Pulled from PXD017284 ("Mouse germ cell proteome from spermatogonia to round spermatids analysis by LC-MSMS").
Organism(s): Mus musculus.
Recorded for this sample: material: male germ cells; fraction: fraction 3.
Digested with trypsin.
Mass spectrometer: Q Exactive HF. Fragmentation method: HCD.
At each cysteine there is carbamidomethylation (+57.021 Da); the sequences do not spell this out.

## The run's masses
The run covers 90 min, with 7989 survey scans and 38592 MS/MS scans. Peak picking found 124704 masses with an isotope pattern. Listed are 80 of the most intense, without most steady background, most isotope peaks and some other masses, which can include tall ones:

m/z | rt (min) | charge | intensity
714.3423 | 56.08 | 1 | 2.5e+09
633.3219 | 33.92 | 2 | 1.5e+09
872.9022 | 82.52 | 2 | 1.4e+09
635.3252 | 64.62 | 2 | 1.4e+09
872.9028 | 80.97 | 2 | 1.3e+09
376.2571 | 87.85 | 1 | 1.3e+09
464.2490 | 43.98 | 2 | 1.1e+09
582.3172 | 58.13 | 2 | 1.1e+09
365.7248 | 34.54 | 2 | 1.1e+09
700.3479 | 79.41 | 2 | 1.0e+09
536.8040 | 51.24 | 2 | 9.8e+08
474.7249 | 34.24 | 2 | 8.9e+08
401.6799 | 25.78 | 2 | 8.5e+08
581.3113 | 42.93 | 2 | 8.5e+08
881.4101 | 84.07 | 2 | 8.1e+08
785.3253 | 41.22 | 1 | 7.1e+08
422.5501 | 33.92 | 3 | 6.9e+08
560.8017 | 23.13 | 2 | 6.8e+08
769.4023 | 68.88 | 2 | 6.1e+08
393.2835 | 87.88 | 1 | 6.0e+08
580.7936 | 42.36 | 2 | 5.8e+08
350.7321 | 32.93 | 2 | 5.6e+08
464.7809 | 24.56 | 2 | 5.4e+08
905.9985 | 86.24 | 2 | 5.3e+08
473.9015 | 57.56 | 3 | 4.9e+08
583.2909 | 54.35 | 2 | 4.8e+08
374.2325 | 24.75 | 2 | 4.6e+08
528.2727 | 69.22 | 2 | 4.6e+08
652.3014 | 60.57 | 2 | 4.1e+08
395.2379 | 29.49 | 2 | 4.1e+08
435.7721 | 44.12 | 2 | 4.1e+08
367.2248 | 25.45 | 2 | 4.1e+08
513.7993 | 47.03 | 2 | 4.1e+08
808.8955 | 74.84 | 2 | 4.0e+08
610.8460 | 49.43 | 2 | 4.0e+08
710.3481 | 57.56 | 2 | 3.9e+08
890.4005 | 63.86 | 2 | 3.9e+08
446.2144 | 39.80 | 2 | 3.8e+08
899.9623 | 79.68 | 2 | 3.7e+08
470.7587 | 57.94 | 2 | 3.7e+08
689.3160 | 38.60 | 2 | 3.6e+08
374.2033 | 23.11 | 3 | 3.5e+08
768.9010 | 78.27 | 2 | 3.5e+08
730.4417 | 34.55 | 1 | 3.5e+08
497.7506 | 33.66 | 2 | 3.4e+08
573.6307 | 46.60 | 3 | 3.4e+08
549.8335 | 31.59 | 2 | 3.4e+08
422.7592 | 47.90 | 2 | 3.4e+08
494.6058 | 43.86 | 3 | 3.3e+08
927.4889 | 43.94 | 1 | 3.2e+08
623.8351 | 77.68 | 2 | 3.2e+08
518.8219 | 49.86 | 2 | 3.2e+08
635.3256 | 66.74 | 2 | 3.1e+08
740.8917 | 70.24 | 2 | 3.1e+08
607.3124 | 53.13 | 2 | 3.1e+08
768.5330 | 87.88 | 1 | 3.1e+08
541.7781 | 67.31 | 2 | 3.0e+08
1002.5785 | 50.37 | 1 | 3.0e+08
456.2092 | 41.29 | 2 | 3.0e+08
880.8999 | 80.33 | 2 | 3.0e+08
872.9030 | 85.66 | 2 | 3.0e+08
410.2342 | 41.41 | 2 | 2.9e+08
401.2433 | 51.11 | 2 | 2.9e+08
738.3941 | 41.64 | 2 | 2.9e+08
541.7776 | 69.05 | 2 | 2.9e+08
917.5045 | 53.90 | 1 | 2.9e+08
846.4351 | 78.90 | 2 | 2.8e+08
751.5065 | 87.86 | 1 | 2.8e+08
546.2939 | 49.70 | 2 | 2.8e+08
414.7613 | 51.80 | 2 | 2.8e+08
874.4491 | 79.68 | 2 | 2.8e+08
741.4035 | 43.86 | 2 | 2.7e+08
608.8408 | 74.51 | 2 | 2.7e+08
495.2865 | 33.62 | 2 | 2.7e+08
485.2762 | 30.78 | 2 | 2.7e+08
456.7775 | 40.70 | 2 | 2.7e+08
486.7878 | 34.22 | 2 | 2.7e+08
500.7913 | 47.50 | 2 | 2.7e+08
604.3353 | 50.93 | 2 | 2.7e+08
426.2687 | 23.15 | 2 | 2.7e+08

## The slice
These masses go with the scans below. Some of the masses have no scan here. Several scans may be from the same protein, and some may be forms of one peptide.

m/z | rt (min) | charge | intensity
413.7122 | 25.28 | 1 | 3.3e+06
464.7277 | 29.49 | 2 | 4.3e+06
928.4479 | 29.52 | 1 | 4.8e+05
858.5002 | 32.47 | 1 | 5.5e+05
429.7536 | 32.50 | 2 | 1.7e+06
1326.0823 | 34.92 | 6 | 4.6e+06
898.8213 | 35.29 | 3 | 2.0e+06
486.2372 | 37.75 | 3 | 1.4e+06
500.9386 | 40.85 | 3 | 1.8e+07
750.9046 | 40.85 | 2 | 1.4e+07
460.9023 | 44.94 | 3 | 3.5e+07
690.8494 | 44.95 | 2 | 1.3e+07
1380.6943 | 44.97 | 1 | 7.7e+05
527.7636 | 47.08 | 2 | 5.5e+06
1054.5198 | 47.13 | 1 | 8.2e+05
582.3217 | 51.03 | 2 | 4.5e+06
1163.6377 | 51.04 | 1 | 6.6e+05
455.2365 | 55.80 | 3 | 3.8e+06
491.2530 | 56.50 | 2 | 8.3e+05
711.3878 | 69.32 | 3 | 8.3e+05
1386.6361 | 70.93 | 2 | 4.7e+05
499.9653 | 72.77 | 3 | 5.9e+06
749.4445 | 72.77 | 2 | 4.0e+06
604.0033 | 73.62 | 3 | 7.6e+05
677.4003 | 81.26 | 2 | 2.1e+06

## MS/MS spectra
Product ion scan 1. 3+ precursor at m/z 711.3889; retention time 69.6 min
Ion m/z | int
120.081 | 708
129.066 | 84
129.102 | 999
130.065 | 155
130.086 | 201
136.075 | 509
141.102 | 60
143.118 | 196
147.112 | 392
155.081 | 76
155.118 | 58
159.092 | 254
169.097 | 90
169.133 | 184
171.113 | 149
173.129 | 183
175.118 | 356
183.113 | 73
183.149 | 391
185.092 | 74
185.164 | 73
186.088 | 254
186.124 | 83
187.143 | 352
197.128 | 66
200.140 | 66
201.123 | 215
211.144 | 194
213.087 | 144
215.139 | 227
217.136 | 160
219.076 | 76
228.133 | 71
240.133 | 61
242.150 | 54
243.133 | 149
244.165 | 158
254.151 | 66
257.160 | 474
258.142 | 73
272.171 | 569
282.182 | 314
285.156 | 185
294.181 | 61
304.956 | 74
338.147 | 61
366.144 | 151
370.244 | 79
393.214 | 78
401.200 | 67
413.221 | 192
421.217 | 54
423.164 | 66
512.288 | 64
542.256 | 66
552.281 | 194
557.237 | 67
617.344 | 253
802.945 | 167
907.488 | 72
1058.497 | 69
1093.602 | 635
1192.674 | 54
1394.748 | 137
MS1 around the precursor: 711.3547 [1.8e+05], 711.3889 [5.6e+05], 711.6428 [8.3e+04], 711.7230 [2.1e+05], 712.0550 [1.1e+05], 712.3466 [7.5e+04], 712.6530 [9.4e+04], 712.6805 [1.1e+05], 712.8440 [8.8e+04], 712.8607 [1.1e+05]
Assignment: AGGVLEPIAMVPPRPDLAAEK isolated at M+1 (prob. 0.90)
Peaks accounted for: 129.066 [b2]; 129.102 [y1-H2O]; 130.086 [y1-NH3]; 147.112 [y1]; 186.088 [b3]; 257.160 [a4]; 258.142 [y2-H2O]; 282.182 [internal PIA]; 285.156 [b4]; 294.181 [internal VPP]; 401.200 [y4-NH3]; 413.221 [internal PIAM]; 512.288 [internal PIAMV]; 802.945 [y15(2+)]; 1093.602 [y10]; 1192.674 [y11]; 1394.748 [y13]

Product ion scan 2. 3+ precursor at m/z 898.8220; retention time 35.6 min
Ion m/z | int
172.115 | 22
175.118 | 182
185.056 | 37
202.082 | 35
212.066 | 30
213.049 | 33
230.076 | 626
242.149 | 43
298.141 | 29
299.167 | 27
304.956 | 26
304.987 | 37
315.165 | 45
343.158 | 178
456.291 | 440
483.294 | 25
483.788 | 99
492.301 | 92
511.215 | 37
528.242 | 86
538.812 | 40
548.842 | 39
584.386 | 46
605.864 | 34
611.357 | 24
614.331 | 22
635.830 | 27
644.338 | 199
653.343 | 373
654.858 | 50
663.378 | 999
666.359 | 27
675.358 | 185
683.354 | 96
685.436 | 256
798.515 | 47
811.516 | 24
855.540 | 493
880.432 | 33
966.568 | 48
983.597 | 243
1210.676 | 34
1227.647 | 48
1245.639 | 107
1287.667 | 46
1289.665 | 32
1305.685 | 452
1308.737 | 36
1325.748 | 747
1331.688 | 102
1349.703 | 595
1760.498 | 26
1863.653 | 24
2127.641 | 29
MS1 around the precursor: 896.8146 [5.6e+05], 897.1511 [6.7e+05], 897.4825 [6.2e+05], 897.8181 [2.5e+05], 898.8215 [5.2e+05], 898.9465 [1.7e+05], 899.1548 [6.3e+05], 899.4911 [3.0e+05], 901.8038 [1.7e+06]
Assignment: no reliable match

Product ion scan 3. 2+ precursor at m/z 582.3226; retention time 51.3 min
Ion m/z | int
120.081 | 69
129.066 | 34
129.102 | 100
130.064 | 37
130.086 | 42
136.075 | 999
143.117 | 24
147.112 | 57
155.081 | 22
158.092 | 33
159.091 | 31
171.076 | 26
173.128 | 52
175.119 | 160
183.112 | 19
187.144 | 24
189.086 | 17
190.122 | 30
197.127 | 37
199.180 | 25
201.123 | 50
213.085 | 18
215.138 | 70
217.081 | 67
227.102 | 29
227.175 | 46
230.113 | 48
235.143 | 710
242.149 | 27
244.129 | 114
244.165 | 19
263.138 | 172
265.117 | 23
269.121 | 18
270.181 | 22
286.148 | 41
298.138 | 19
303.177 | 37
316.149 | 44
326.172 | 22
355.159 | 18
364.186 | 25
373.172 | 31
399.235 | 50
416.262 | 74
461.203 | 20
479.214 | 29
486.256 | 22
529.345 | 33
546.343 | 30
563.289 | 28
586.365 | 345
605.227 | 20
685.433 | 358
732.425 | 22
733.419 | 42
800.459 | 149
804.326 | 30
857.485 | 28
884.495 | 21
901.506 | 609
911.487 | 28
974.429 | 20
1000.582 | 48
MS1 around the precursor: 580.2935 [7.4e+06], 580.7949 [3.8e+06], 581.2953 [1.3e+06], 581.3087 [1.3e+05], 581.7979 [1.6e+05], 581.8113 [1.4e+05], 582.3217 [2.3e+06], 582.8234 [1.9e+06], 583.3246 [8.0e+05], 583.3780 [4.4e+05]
Assignment: YVTDVGILQR (prob. 0.99)
Peaks accounted for: 136.075 [imm(Y)]; 158.092 [y1-NH3]; 173.128 [internal VT-CO]; 175.119 [y1]; 183.112 [internal VT-H2O]; 189.086 [internal TD-CO]; 199.180 [internal IL-CO]; 201.123 [internal VT]; 217.081 [internal TD]; 227.175 [internal IL]; 235.143 [a2]; 242.149 [internal LQ]; 263.138 [b2]; 270.181 [internal VGI]; 286.148 [y2-NH3]; 298.138 [internal VTD-H2O]; 303.177 [y2]; 316.149 [internal VTD]; 364.186 [b3]; 373.172 [internal TDVG]; 399.235 [y3-NH3]; 416.262 [y3]; 461.203 [b4-H2O]; 479.214 [b4]; 529.345 [y4]; 586.365 [y5]; 685.433 [y6]; 800.459 [y7]; 901.506 [y8]; 1000.582 [y9]

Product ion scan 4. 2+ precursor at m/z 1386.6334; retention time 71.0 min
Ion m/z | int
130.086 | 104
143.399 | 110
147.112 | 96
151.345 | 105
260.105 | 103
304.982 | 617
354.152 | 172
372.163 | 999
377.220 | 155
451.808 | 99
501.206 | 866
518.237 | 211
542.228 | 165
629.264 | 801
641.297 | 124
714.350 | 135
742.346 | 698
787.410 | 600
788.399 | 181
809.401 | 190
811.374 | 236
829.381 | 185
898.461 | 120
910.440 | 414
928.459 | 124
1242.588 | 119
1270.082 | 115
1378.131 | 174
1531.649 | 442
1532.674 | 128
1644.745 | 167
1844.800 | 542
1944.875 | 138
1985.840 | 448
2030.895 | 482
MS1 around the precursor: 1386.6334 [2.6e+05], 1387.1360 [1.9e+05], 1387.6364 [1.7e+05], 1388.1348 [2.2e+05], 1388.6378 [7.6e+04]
Assignment: AYHEQLSVAEITNACFEPANQMVK with a sodium ion in place of a proton (+21.982 Da); the site is not settled (prob. 0.40)
Peaks accounted for: 130.086 [y1-NH3]; 147.112 [y1]; 260.105 [internal QM]; 354.152 [b3-H2O]; 372.163 [b3]; 377.220 [y3]; 501.206 [b4]; 629.264 [b5]; 714.350 [a6]; 742.346 [b6]; 787.410 [y7]; 811.374 [b7-H2O]; 829.381 [b7]; 910.440 [b8-H2O]; 928.459 [b8]; 1378.131 [parent-NH3(2+)]; 1531.649 [y13]; 1644.745 [y14]; 1844.800 [y16]; 1985.840 [b17]; 2030.895 [y18]

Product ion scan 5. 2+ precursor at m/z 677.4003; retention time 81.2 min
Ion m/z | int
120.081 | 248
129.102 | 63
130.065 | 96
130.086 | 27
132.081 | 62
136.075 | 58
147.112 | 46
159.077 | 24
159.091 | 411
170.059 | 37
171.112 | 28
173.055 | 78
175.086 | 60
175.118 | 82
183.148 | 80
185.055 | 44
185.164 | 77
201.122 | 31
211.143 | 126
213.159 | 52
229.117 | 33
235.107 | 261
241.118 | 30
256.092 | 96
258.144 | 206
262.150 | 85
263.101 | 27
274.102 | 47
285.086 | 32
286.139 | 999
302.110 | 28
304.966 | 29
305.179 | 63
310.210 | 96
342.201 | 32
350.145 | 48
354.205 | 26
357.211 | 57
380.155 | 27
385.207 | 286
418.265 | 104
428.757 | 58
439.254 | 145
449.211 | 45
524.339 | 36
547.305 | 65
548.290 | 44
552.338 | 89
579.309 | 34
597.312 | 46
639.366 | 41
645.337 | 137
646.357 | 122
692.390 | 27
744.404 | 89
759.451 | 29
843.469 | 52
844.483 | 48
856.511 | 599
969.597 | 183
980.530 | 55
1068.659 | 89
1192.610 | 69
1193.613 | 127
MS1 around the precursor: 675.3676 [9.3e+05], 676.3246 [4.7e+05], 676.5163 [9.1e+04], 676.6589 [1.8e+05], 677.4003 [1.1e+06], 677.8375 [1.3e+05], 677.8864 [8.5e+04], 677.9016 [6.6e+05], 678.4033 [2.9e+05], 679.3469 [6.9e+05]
Assignment: DGLVIPLVELSAK (prob. 0.99)
Peaks accounted for: 129.102 [y1-H2O]; 130.086 [y1-NH3]; 147.112 [y1]; 159.077 [internal SA]; 171.112 [internal GL]; 173.055 [b2]; 183.148 [internal IP-CO]; 185.164 [internal LV-CO]; 201.122 [y2-NH3]; 211.143 [internal IP]; 213.159 [internal LV]; 229.117 [internal VE]; 258.144 [a3]; 286.139 [b3]; 305.179 [y3]; 310.210 [internal VIP]; 342.201 [internal LVE]; 357.211 [a4]; 385.207 [b4]; 418.265 [y4]; 428.757 [y8(2+)]; 439.254 [internal PLVE]; 547.305 [y5]; 552.338 [internal PLVEL]; 639.366 [internal PLVELS]; 759.451 [y7]; 856.511 [y8]; 969.597 [y9]; 1068.659 [y10]
Probably mixed in: DFWDSAIPDHVVPEMLR (3+, m/z 676.33): 175.118 [y1]; 263.101 [b2]; 645.337 [y5]; 744.404 [y6]; 843.469 [y7]; 980.530 [y8]; 1192.610 [y10]

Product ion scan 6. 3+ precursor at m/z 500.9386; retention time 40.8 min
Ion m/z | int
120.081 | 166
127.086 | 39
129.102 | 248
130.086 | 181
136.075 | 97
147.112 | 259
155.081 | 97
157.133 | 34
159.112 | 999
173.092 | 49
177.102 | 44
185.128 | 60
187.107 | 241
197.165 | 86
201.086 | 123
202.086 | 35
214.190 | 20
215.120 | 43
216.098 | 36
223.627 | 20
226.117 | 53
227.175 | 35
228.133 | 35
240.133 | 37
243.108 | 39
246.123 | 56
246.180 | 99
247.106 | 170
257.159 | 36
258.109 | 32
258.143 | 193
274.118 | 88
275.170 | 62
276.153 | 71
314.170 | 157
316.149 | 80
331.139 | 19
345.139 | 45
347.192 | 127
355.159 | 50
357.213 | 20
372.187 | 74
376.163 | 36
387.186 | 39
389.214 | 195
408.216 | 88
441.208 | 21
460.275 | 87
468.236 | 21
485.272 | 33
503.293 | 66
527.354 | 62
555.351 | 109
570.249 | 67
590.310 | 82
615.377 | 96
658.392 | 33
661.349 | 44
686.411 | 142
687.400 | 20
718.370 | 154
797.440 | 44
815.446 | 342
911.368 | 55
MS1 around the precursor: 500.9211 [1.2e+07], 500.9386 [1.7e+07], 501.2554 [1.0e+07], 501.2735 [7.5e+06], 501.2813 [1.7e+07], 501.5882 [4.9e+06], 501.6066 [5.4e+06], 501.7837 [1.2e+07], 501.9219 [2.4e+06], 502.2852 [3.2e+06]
Assignment: KIAELMPGASGAEVK (prob. 0.99)
Peaks accounted for: 129.102 [y1-H2O]; 130.086 [y1-NH3]; 147.112 [y1]; 214.190 [a2]; 215.120 [y4-NH3(2+)]; 246.180 [y2]; 357.213 [y3-H2O]; 408.216 [y9(2+)]; 485.272 [y5-H2O]; 527.354 [a5]; 555.351 [b5]; 590.310 [y6]; 661.349 [y7]; 718.370 [y8]

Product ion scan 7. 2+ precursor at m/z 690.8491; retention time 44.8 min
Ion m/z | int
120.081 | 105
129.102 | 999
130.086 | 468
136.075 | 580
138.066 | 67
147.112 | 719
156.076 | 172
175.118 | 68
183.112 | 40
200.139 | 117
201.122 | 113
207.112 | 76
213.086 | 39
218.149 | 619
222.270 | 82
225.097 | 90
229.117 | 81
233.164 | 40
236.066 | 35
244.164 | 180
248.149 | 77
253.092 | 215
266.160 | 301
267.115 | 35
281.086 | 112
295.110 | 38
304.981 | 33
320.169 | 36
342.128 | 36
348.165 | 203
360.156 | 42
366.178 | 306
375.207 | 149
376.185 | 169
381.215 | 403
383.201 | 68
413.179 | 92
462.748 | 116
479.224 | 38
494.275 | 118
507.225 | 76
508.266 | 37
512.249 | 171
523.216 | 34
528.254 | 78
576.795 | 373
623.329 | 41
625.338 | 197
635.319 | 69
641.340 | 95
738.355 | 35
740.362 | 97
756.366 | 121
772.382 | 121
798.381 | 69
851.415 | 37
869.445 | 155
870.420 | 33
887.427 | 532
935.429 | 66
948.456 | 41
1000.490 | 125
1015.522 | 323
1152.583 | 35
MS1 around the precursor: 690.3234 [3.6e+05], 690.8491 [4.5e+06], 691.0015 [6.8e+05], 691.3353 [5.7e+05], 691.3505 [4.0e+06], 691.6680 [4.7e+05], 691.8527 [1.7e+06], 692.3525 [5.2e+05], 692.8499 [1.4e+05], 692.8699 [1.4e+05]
Assignment: LDHKFDLMYAK (prob. 0.99)
Peaks accounted for: 120.081 [imm(F)]; 129.102 [y1-H2O]; 130.086 [y1-NH3]; 136.075 [imm(Y)]; 147.112 [y1]; 200.139 [y2-H2O]; 201.122 [a2]; 218.149 [y2]; 225.097 [internal DH-CO]; 229.117 [b2]; 253.092 [internal DH]; 266.160 [internal HK]; 267.115 [internal MY-CO]; 295.110 [internal MY]; 348.165 [b3-H2O]; 360.156 [internal DLM]; 366.178 [b3]; 376.185 [internal FDL]; 381.215 [y3]; 494.275 [b4]; 507.225 [internal FDLM]; 508.266 [y8(2+)]; 512.249 [y4]; 528.254 [internal DHKF]; 576.795 [y9(2+)]; 623.329 [b5-H2O]; 625.338 [y5]; 641.340 [b5]; 738.355 [b6-H2O]; 740.362 [y6]; 756.366 [b6]; 869.445 [b7]; 887.427 [y7]; 1000.490 [b8]; 1015.522 [y8]; 1152.583 [y9]

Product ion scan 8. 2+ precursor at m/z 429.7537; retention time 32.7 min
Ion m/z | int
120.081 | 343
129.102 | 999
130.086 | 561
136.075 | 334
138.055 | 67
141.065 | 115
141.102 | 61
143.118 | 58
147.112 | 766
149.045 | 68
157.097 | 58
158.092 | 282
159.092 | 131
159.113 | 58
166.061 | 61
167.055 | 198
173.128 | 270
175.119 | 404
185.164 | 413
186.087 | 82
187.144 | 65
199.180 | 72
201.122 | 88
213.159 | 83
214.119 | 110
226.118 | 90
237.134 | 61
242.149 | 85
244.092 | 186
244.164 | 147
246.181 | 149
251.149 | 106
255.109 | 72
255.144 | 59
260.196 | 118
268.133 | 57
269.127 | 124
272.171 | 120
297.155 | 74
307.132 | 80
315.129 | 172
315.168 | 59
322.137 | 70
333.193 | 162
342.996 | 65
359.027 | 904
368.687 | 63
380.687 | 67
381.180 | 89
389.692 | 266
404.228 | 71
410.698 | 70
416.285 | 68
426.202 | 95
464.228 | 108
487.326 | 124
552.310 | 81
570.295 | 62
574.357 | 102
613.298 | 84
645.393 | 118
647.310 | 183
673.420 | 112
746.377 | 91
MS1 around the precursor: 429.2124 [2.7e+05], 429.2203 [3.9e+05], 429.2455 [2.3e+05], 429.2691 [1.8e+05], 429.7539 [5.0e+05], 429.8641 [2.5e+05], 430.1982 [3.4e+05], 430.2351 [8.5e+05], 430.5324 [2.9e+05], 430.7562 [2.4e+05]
Assignment: NASVAGLVK (prob. 0.99)
Peaks accounted for: 129.102 [y1-H2O]; 130.086 [y1-NH3]; 147.112 [y1]; 158.092 [a2]; 186.087 [b2]; 242.149 [internal AGL]; 244.164 [y5(2+)]; 246.181 [y2]; 255.109 [b3-H2O]; 315.168 [internal SVAG]; 416.285 [y4]; 426.202 [b5-NH3]; 487.326 [y5]; 673.420 [y7]

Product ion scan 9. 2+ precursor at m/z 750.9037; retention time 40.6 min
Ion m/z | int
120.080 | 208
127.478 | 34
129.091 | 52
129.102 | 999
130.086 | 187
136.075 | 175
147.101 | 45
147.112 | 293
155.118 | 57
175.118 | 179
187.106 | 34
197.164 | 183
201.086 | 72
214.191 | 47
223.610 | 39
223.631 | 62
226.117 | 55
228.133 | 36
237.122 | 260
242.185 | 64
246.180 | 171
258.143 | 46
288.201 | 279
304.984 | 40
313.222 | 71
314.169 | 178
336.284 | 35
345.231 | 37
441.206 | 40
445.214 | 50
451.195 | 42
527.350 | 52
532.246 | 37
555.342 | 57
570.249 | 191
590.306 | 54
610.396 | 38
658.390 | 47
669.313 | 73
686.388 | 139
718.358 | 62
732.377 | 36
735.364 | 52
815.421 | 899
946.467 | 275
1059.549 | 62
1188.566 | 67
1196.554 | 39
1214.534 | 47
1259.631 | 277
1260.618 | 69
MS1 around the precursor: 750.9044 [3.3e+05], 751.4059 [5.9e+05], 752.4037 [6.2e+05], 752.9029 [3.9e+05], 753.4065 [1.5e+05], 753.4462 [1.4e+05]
The same neutral mass as scan 6, in a different charge state and at about the same time. The peaks in common include that scan's b5, y1, y2 and y6.
Assignment: KIAELMPGASGAEVK (prob. 0.99)
Peaks accounted for: 129.102 [y1-H2O]; 130.086 [y1-NH3]; 147.112 [y1]; 214.191 [a2]; 226.117 [internal PGA]; 242.185 [b2]; 246.180 [y2]; 313.222 [b3]; 314.169 [internal IAE]; 441.206 [internal PGASGA]; 527.350 [a5]; 555.342 [b5]; 590.306 [y6]; 658.390 [a6]; 686.388 [b6]; 815.421 [y9]; 946.467 [y10]; 1059.549 [y11]; 1259.631 [y13]

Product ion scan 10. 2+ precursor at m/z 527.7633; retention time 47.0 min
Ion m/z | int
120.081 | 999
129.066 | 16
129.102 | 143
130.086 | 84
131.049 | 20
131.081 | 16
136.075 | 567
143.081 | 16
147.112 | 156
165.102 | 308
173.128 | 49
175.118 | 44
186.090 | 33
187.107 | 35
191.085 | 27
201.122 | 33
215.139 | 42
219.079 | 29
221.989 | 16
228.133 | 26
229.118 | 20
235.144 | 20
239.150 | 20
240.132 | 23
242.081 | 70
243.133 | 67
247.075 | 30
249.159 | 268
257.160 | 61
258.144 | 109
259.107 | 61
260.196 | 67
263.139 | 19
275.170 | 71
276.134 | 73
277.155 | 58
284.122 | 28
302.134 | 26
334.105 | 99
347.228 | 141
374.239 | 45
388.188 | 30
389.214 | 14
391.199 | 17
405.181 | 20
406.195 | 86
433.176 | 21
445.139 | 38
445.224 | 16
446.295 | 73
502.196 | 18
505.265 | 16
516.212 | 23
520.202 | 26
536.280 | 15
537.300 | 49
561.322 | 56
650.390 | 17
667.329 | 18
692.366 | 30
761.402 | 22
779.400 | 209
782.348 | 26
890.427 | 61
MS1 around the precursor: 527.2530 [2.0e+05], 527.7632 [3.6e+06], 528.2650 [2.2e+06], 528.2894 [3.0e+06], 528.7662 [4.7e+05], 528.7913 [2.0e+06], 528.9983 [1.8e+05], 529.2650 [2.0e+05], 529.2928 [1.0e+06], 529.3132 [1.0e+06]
Assignment: FQSMDVSLK (prob. 0.99)
Peaks accounted for: 120.081 [imm(F)]; 129.102 [y1-H2O]; 130.086 [y1-NH3]; 147.112 [y1]; 173.128 [internal SL-CO]; 187.107 [internal VS]; 191.085 [internal SM-CO]; 201.122 [internal SL]; 215.139 [y4-NH3(2+)]; 219.079 [internal SM]; 247.075 [internal MD]; 259.107 [b2-NH3]; 260.196 [y2]; 276.134 [b2]; 284.122 [internal DVS-H2O]; 302.134 [internal DVS]; 334.105 [internal SMD]; 347.228 [y3]; 433.176 [internal SMDV]; 445.224 [y8-H2O(2+)]; 446.295 [y4]; 561.322 [y5]; 692.366 [y6]; 779.400 [y7]; 890.427 [y8-NH3]

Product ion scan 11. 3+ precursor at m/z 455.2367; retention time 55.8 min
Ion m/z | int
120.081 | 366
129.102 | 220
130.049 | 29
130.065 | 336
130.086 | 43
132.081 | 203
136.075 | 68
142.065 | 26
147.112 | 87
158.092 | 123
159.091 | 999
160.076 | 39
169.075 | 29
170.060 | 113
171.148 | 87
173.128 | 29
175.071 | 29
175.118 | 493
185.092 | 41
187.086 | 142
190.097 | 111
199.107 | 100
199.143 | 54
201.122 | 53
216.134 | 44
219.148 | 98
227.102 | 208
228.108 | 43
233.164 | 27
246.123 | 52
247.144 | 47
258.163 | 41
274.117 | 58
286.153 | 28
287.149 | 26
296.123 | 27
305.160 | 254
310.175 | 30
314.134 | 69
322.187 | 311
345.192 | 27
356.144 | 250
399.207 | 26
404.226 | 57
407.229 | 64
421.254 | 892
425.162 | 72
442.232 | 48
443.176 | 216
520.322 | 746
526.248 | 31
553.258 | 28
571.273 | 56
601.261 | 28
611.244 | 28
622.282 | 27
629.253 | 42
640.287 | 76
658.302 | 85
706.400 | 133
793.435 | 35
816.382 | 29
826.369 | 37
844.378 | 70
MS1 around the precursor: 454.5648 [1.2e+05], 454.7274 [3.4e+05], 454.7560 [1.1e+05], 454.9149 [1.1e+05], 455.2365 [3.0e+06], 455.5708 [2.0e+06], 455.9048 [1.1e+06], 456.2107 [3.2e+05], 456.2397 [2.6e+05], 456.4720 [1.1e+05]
Assignment: KSPEESWVVFR (prob. 0.99)
Peaks accounted for: 120.081 [imm(F)]; 158.092 [y1-NH3]; 159.091 [imm(W)]; 171.148 [internal VV-CO]; 175.118 [y1]; 185.092 [internal SP]; 199.107 [b2-NH3]; 199.143 [internal VV]; 216.134 [b2]; 219.148 [internal VF-CO]; 227.102 [internal PE]; 228.108 [internal PE 13C]; 246.123 [internal SW-CO]; 247.144 [internal VF]; 274.117 [internal SW]; 286.153 [internal WV]; 296.123 [internal SPE-H2O]; 305.160 [y2-NH3]; 314.134 [internal SPE]; 322.187 [y2]; 345.192 [y5-NH3(2+)]; 356.144 [internal PEE]; 404.226 [y3-NH3]; 421.254 [y3]; 442.232 [b4]; 443.176 [internal SPEE]; 520.322 [y4]; 553.258 [b5-H2O]; 571.273 [b5]; 629.253 [internal PEESW]; 640.287 [b6-H2O]; 658.302 [b6]; 706.400 [y5]; 793.435 [y6]; 816.382 [a7]; 826.369 [b7-H2O]; 844.378 [b7]

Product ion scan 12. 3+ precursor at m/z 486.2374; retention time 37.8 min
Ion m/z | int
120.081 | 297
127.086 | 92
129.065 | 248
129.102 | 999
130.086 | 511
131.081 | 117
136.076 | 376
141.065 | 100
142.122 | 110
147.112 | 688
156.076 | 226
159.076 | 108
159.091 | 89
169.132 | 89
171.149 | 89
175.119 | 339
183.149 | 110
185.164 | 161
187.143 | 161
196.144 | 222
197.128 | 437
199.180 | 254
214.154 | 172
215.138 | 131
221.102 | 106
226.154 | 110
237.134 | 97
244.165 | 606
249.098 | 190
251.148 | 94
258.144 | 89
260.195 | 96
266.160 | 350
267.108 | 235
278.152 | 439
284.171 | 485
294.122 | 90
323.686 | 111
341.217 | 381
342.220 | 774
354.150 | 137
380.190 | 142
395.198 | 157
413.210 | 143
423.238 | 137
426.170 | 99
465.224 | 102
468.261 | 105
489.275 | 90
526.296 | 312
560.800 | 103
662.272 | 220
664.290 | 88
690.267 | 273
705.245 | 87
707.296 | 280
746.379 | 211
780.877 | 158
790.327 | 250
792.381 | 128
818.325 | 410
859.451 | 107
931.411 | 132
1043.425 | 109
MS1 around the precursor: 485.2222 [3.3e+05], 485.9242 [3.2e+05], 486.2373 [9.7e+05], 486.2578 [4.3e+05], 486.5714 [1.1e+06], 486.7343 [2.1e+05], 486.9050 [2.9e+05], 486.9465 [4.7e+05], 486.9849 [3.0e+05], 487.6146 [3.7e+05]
Assignment: no reliable match

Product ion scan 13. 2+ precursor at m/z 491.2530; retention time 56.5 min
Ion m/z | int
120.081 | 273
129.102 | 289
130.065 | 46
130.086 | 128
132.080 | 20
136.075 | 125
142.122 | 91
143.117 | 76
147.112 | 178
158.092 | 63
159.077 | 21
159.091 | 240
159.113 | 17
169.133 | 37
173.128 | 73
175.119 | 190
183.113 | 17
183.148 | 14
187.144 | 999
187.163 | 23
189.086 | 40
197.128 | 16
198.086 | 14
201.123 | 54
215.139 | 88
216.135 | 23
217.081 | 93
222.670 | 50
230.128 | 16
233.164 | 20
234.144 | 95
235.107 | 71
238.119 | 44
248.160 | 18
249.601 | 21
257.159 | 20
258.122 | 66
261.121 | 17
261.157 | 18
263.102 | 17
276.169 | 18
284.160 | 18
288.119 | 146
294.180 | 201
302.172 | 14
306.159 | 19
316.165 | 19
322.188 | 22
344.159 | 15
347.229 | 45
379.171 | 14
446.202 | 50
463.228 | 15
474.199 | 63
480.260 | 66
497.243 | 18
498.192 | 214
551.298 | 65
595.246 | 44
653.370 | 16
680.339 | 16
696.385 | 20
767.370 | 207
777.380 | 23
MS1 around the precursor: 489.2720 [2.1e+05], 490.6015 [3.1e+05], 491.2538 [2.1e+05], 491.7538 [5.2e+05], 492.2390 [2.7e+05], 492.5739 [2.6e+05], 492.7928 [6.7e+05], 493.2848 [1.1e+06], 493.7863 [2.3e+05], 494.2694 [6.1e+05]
Assignment: TISEAWFK (prob. 0.99)
Peaks accounted for: 120.081 [imm(F)]; 129.102 [y1-H2O]; 130.086 [y1-NH3]; 147.112 [y1]; 159.091 [imm(W)]; 173.128 [internal IS-CO]; 183.113 [internal IS-H2O]; 187.144 [a2]; 189.086 [internal SE-CO]; 197.128 [b2-H2O]; 201.123 [internal IS]; 215.139 [b2]; 217.081 [internal SE]; 230.128 [internal AW-CO]; 258.122 [internal AW]; 276.169 [y2-H2O]; 284.160 [b3-H2O]; 288.119 [internal SEA]; 294.180 [y2]; 302.172 [b3]; 474.199 [internal SEAW]; 480.260 [y3]; 551.298 [y4]; 680.339 [y5]; 767.370 [y6]

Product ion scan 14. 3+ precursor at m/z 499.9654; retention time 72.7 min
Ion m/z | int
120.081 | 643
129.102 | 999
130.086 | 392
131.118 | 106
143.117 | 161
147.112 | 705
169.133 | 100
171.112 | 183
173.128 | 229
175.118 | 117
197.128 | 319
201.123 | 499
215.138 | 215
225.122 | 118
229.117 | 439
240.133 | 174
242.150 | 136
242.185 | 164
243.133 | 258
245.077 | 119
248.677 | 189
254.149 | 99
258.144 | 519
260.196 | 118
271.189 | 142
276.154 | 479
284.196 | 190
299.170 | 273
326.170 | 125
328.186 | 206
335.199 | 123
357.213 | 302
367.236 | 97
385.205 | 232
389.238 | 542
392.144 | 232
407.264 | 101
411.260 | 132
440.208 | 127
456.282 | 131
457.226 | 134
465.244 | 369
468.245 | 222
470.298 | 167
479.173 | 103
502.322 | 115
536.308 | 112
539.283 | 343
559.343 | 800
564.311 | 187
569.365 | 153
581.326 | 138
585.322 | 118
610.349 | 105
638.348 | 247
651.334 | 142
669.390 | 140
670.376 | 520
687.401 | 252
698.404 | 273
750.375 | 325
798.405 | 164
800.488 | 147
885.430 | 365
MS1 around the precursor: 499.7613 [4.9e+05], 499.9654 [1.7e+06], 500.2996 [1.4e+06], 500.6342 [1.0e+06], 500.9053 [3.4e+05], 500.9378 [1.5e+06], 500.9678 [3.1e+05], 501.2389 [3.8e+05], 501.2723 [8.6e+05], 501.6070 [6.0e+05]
Assignment: LKDLVELQGILEK (prob. 0.99)
Peaks accounted for: 129.102 [y1-H2O]; 130.086 [y1-NH3]; 147.112 [y1]; 242.185 [b2]; 258.144 [y2-H2O]; 276.154 [y2]; 284.196 [internal GIL]; 299.170 [internal LQG]; 328.186 [internal DLV]; 335.199 [y6-H2O(2+)]; 357.213 [b3]; 389.238 [y3]; 456.282 [internal KDLV]; 457.226 [internal DLVE]; 470.298 [b4]; 502.322 [y4]; 559.343 [y5]; 569.365 [b5]; 669.390 [y6-H2O]; 670.376 [y6-NH3]; 687.401 [y6]; 698.404 [b6]; 800.488 [y7]
Probably mixed in: VPVENVLGEVGGGFK (3+, m/z 500.94): 197.128 [b2]; 465.244 [y5]; 539.283 [b5]; 564.311 [y6]; 638.348 [b6]; 750.375 [y8]

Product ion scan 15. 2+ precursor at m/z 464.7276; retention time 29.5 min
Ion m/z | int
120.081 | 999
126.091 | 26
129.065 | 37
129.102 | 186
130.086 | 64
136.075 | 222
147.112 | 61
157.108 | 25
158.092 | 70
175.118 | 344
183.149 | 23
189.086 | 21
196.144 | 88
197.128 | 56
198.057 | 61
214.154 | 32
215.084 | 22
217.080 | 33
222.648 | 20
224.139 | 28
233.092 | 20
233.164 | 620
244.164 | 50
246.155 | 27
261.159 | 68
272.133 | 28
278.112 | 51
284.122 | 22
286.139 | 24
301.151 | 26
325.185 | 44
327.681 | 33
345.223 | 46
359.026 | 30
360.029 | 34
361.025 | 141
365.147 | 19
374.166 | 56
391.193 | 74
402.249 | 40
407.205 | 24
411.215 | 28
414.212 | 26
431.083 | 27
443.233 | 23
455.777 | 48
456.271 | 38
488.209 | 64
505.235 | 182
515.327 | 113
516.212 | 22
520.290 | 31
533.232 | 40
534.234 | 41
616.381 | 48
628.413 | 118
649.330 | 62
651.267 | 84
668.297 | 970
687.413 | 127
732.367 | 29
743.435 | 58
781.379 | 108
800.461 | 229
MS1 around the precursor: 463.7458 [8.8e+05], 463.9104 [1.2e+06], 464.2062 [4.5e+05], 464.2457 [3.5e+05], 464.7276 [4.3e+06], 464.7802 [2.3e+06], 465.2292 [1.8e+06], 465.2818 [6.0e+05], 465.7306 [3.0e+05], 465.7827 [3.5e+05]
Assignment: FIYNSER (prob. 0.99)
Peaks accounted for: 120.081 [imm(F)]; 136.075 [imm(Y)]; 157.108 [y1-H2O]; 158.092 [y1-NH3]; 175.118 [y1]; 189.086 [internal SE-CO]; 217.080 [internal SE]; 233.164 [a2]; 261.159 [b2]; 278.112 [internal YN]; 365.147 [internal YNS]; 374.166 [y3-NH3]; 391.193 [y3]; 488.209 [y4-NH3]; 505.235 [y4]; 651.267 [y5-NH3]; 668.297 [y5]; 781.379 [y6]
Probably mixed in: KGDLLLNR (2+, m/z 464.78): 301.151 [b3]; 515.327 [y4]; 628.413 [y5]; 743.435 [y6]; 800.461 [y7]

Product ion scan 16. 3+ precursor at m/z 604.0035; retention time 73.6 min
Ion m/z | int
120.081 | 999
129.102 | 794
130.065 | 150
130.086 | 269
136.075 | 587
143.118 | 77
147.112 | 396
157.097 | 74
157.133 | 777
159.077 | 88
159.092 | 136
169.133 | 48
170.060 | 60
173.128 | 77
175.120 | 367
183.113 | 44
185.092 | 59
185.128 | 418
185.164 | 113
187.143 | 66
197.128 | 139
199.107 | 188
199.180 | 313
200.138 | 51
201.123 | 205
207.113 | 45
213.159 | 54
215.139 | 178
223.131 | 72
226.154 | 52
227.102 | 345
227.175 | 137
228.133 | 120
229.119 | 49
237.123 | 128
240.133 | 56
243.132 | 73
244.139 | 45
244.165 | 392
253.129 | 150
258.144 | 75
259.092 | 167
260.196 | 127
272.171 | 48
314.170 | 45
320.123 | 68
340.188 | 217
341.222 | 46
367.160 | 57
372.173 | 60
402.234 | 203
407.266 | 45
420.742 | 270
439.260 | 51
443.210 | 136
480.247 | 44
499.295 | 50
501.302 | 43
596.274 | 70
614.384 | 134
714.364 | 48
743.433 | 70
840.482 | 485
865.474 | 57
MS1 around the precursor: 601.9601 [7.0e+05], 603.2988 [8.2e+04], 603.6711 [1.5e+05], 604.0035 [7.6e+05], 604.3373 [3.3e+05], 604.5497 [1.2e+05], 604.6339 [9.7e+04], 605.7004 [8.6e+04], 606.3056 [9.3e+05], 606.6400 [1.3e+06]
Assignment: AIEEITGVGVPELVSAPK isolated at M+1 (prob. 0.99)
Peaks accounted for: 129.102 [y1-H2O]; 130.086 [y1-NH3]; 147.112 [y1]; 157.133 [a2]; 185.128 [b2]; 226.154 [y2-H2O]; 240.133 [internal TGV-H2O]; 244.165 [y2]; 258.144 [internal TGV]; 314.170 [b3]; 340.188 [internal PEL]; 372.173 [internal IEE]; 402.234 [y4]; 420.742 [y8(2+)]; 443.210 [b4]; 501.302 [y5]; 614.384 [y6]; 714.364 [b7]; 743.433 [y7]; 840.482 [y8]

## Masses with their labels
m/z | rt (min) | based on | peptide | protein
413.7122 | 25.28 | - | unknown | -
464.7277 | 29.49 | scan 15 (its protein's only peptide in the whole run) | FIYNSER | Pole2 (rests on one peptide)
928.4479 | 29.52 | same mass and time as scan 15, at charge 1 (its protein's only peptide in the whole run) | FIYNSER | Pole2 (rests on one peptide)
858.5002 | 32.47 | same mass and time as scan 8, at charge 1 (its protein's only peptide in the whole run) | NASVAGLVK | Fadd (rests on one peptide)
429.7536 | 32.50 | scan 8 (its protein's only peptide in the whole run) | NASVAGLVK | Fadd (rests on one peptide)
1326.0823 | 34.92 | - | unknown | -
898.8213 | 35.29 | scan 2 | unknown | -
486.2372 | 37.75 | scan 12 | unknown | -
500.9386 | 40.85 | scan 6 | KIAELMPGASGAEVK | Psmc5
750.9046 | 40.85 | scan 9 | KIAELMPGASGAEVK | Psmc5
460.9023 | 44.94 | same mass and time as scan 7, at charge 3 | LDHKFDLMYAK | Tuba3a (or a close relative)
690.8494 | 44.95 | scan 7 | LDHKFDLMYAK | Tuba3a (or a close relative)
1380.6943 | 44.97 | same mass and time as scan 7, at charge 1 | LDHKFDLMYAK | Tuba3a (or a close relative)
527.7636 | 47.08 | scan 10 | FQSMDVSLK | Cdc45
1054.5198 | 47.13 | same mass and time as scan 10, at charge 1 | FQSMDVSLK | Cdc45
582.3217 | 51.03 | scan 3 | YVTDVGILQR | Cdc45
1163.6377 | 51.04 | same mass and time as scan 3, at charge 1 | YVTDVGILQR | Cdc45
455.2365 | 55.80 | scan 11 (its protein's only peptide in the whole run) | KSPEESWVVFR | Snx16 (rests on one peptide)
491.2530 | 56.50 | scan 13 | TISEAWFK | Fancd2
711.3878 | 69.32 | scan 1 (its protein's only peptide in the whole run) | AGGVLEPIAMVPPRPDLAAEK isolated at M+1 | Shcbp1 (rests on one peptide)
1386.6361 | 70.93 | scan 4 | AYHEQLSVAEITNACFEPANQMVK with a sodium ion in place of a proton (+21.982 Da) (unlocalised) (only a guess) | Tuba3a (or a close relative), if the peptide is right
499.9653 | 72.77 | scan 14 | LKDLVELQGILEK | Fancd2
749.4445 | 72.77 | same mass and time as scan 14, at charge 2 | LKDLVELQGILEK | Fancd2
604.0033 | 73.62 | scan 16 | AIEEITGVGVPELVSAPK isolated at M+1 | Fancd2
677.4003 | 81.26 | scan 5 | DGLVIPLVELSAK | Zswim8

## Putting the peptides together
- Scans 3 and 10: 2 peptides of Cell division control protein 45 homolog (Cdc45, Q9Z1X9). These scans cover residues 238-247 and 329-337 of its 566 residues.
- Scans 13, 14 and 16: 3 peptides of Fanconi anemia group D2 protein homolog (Fancd2, Q80V62). These scans cover residues 357-364, 813-825 and 1197-1214 of its 1450 residues.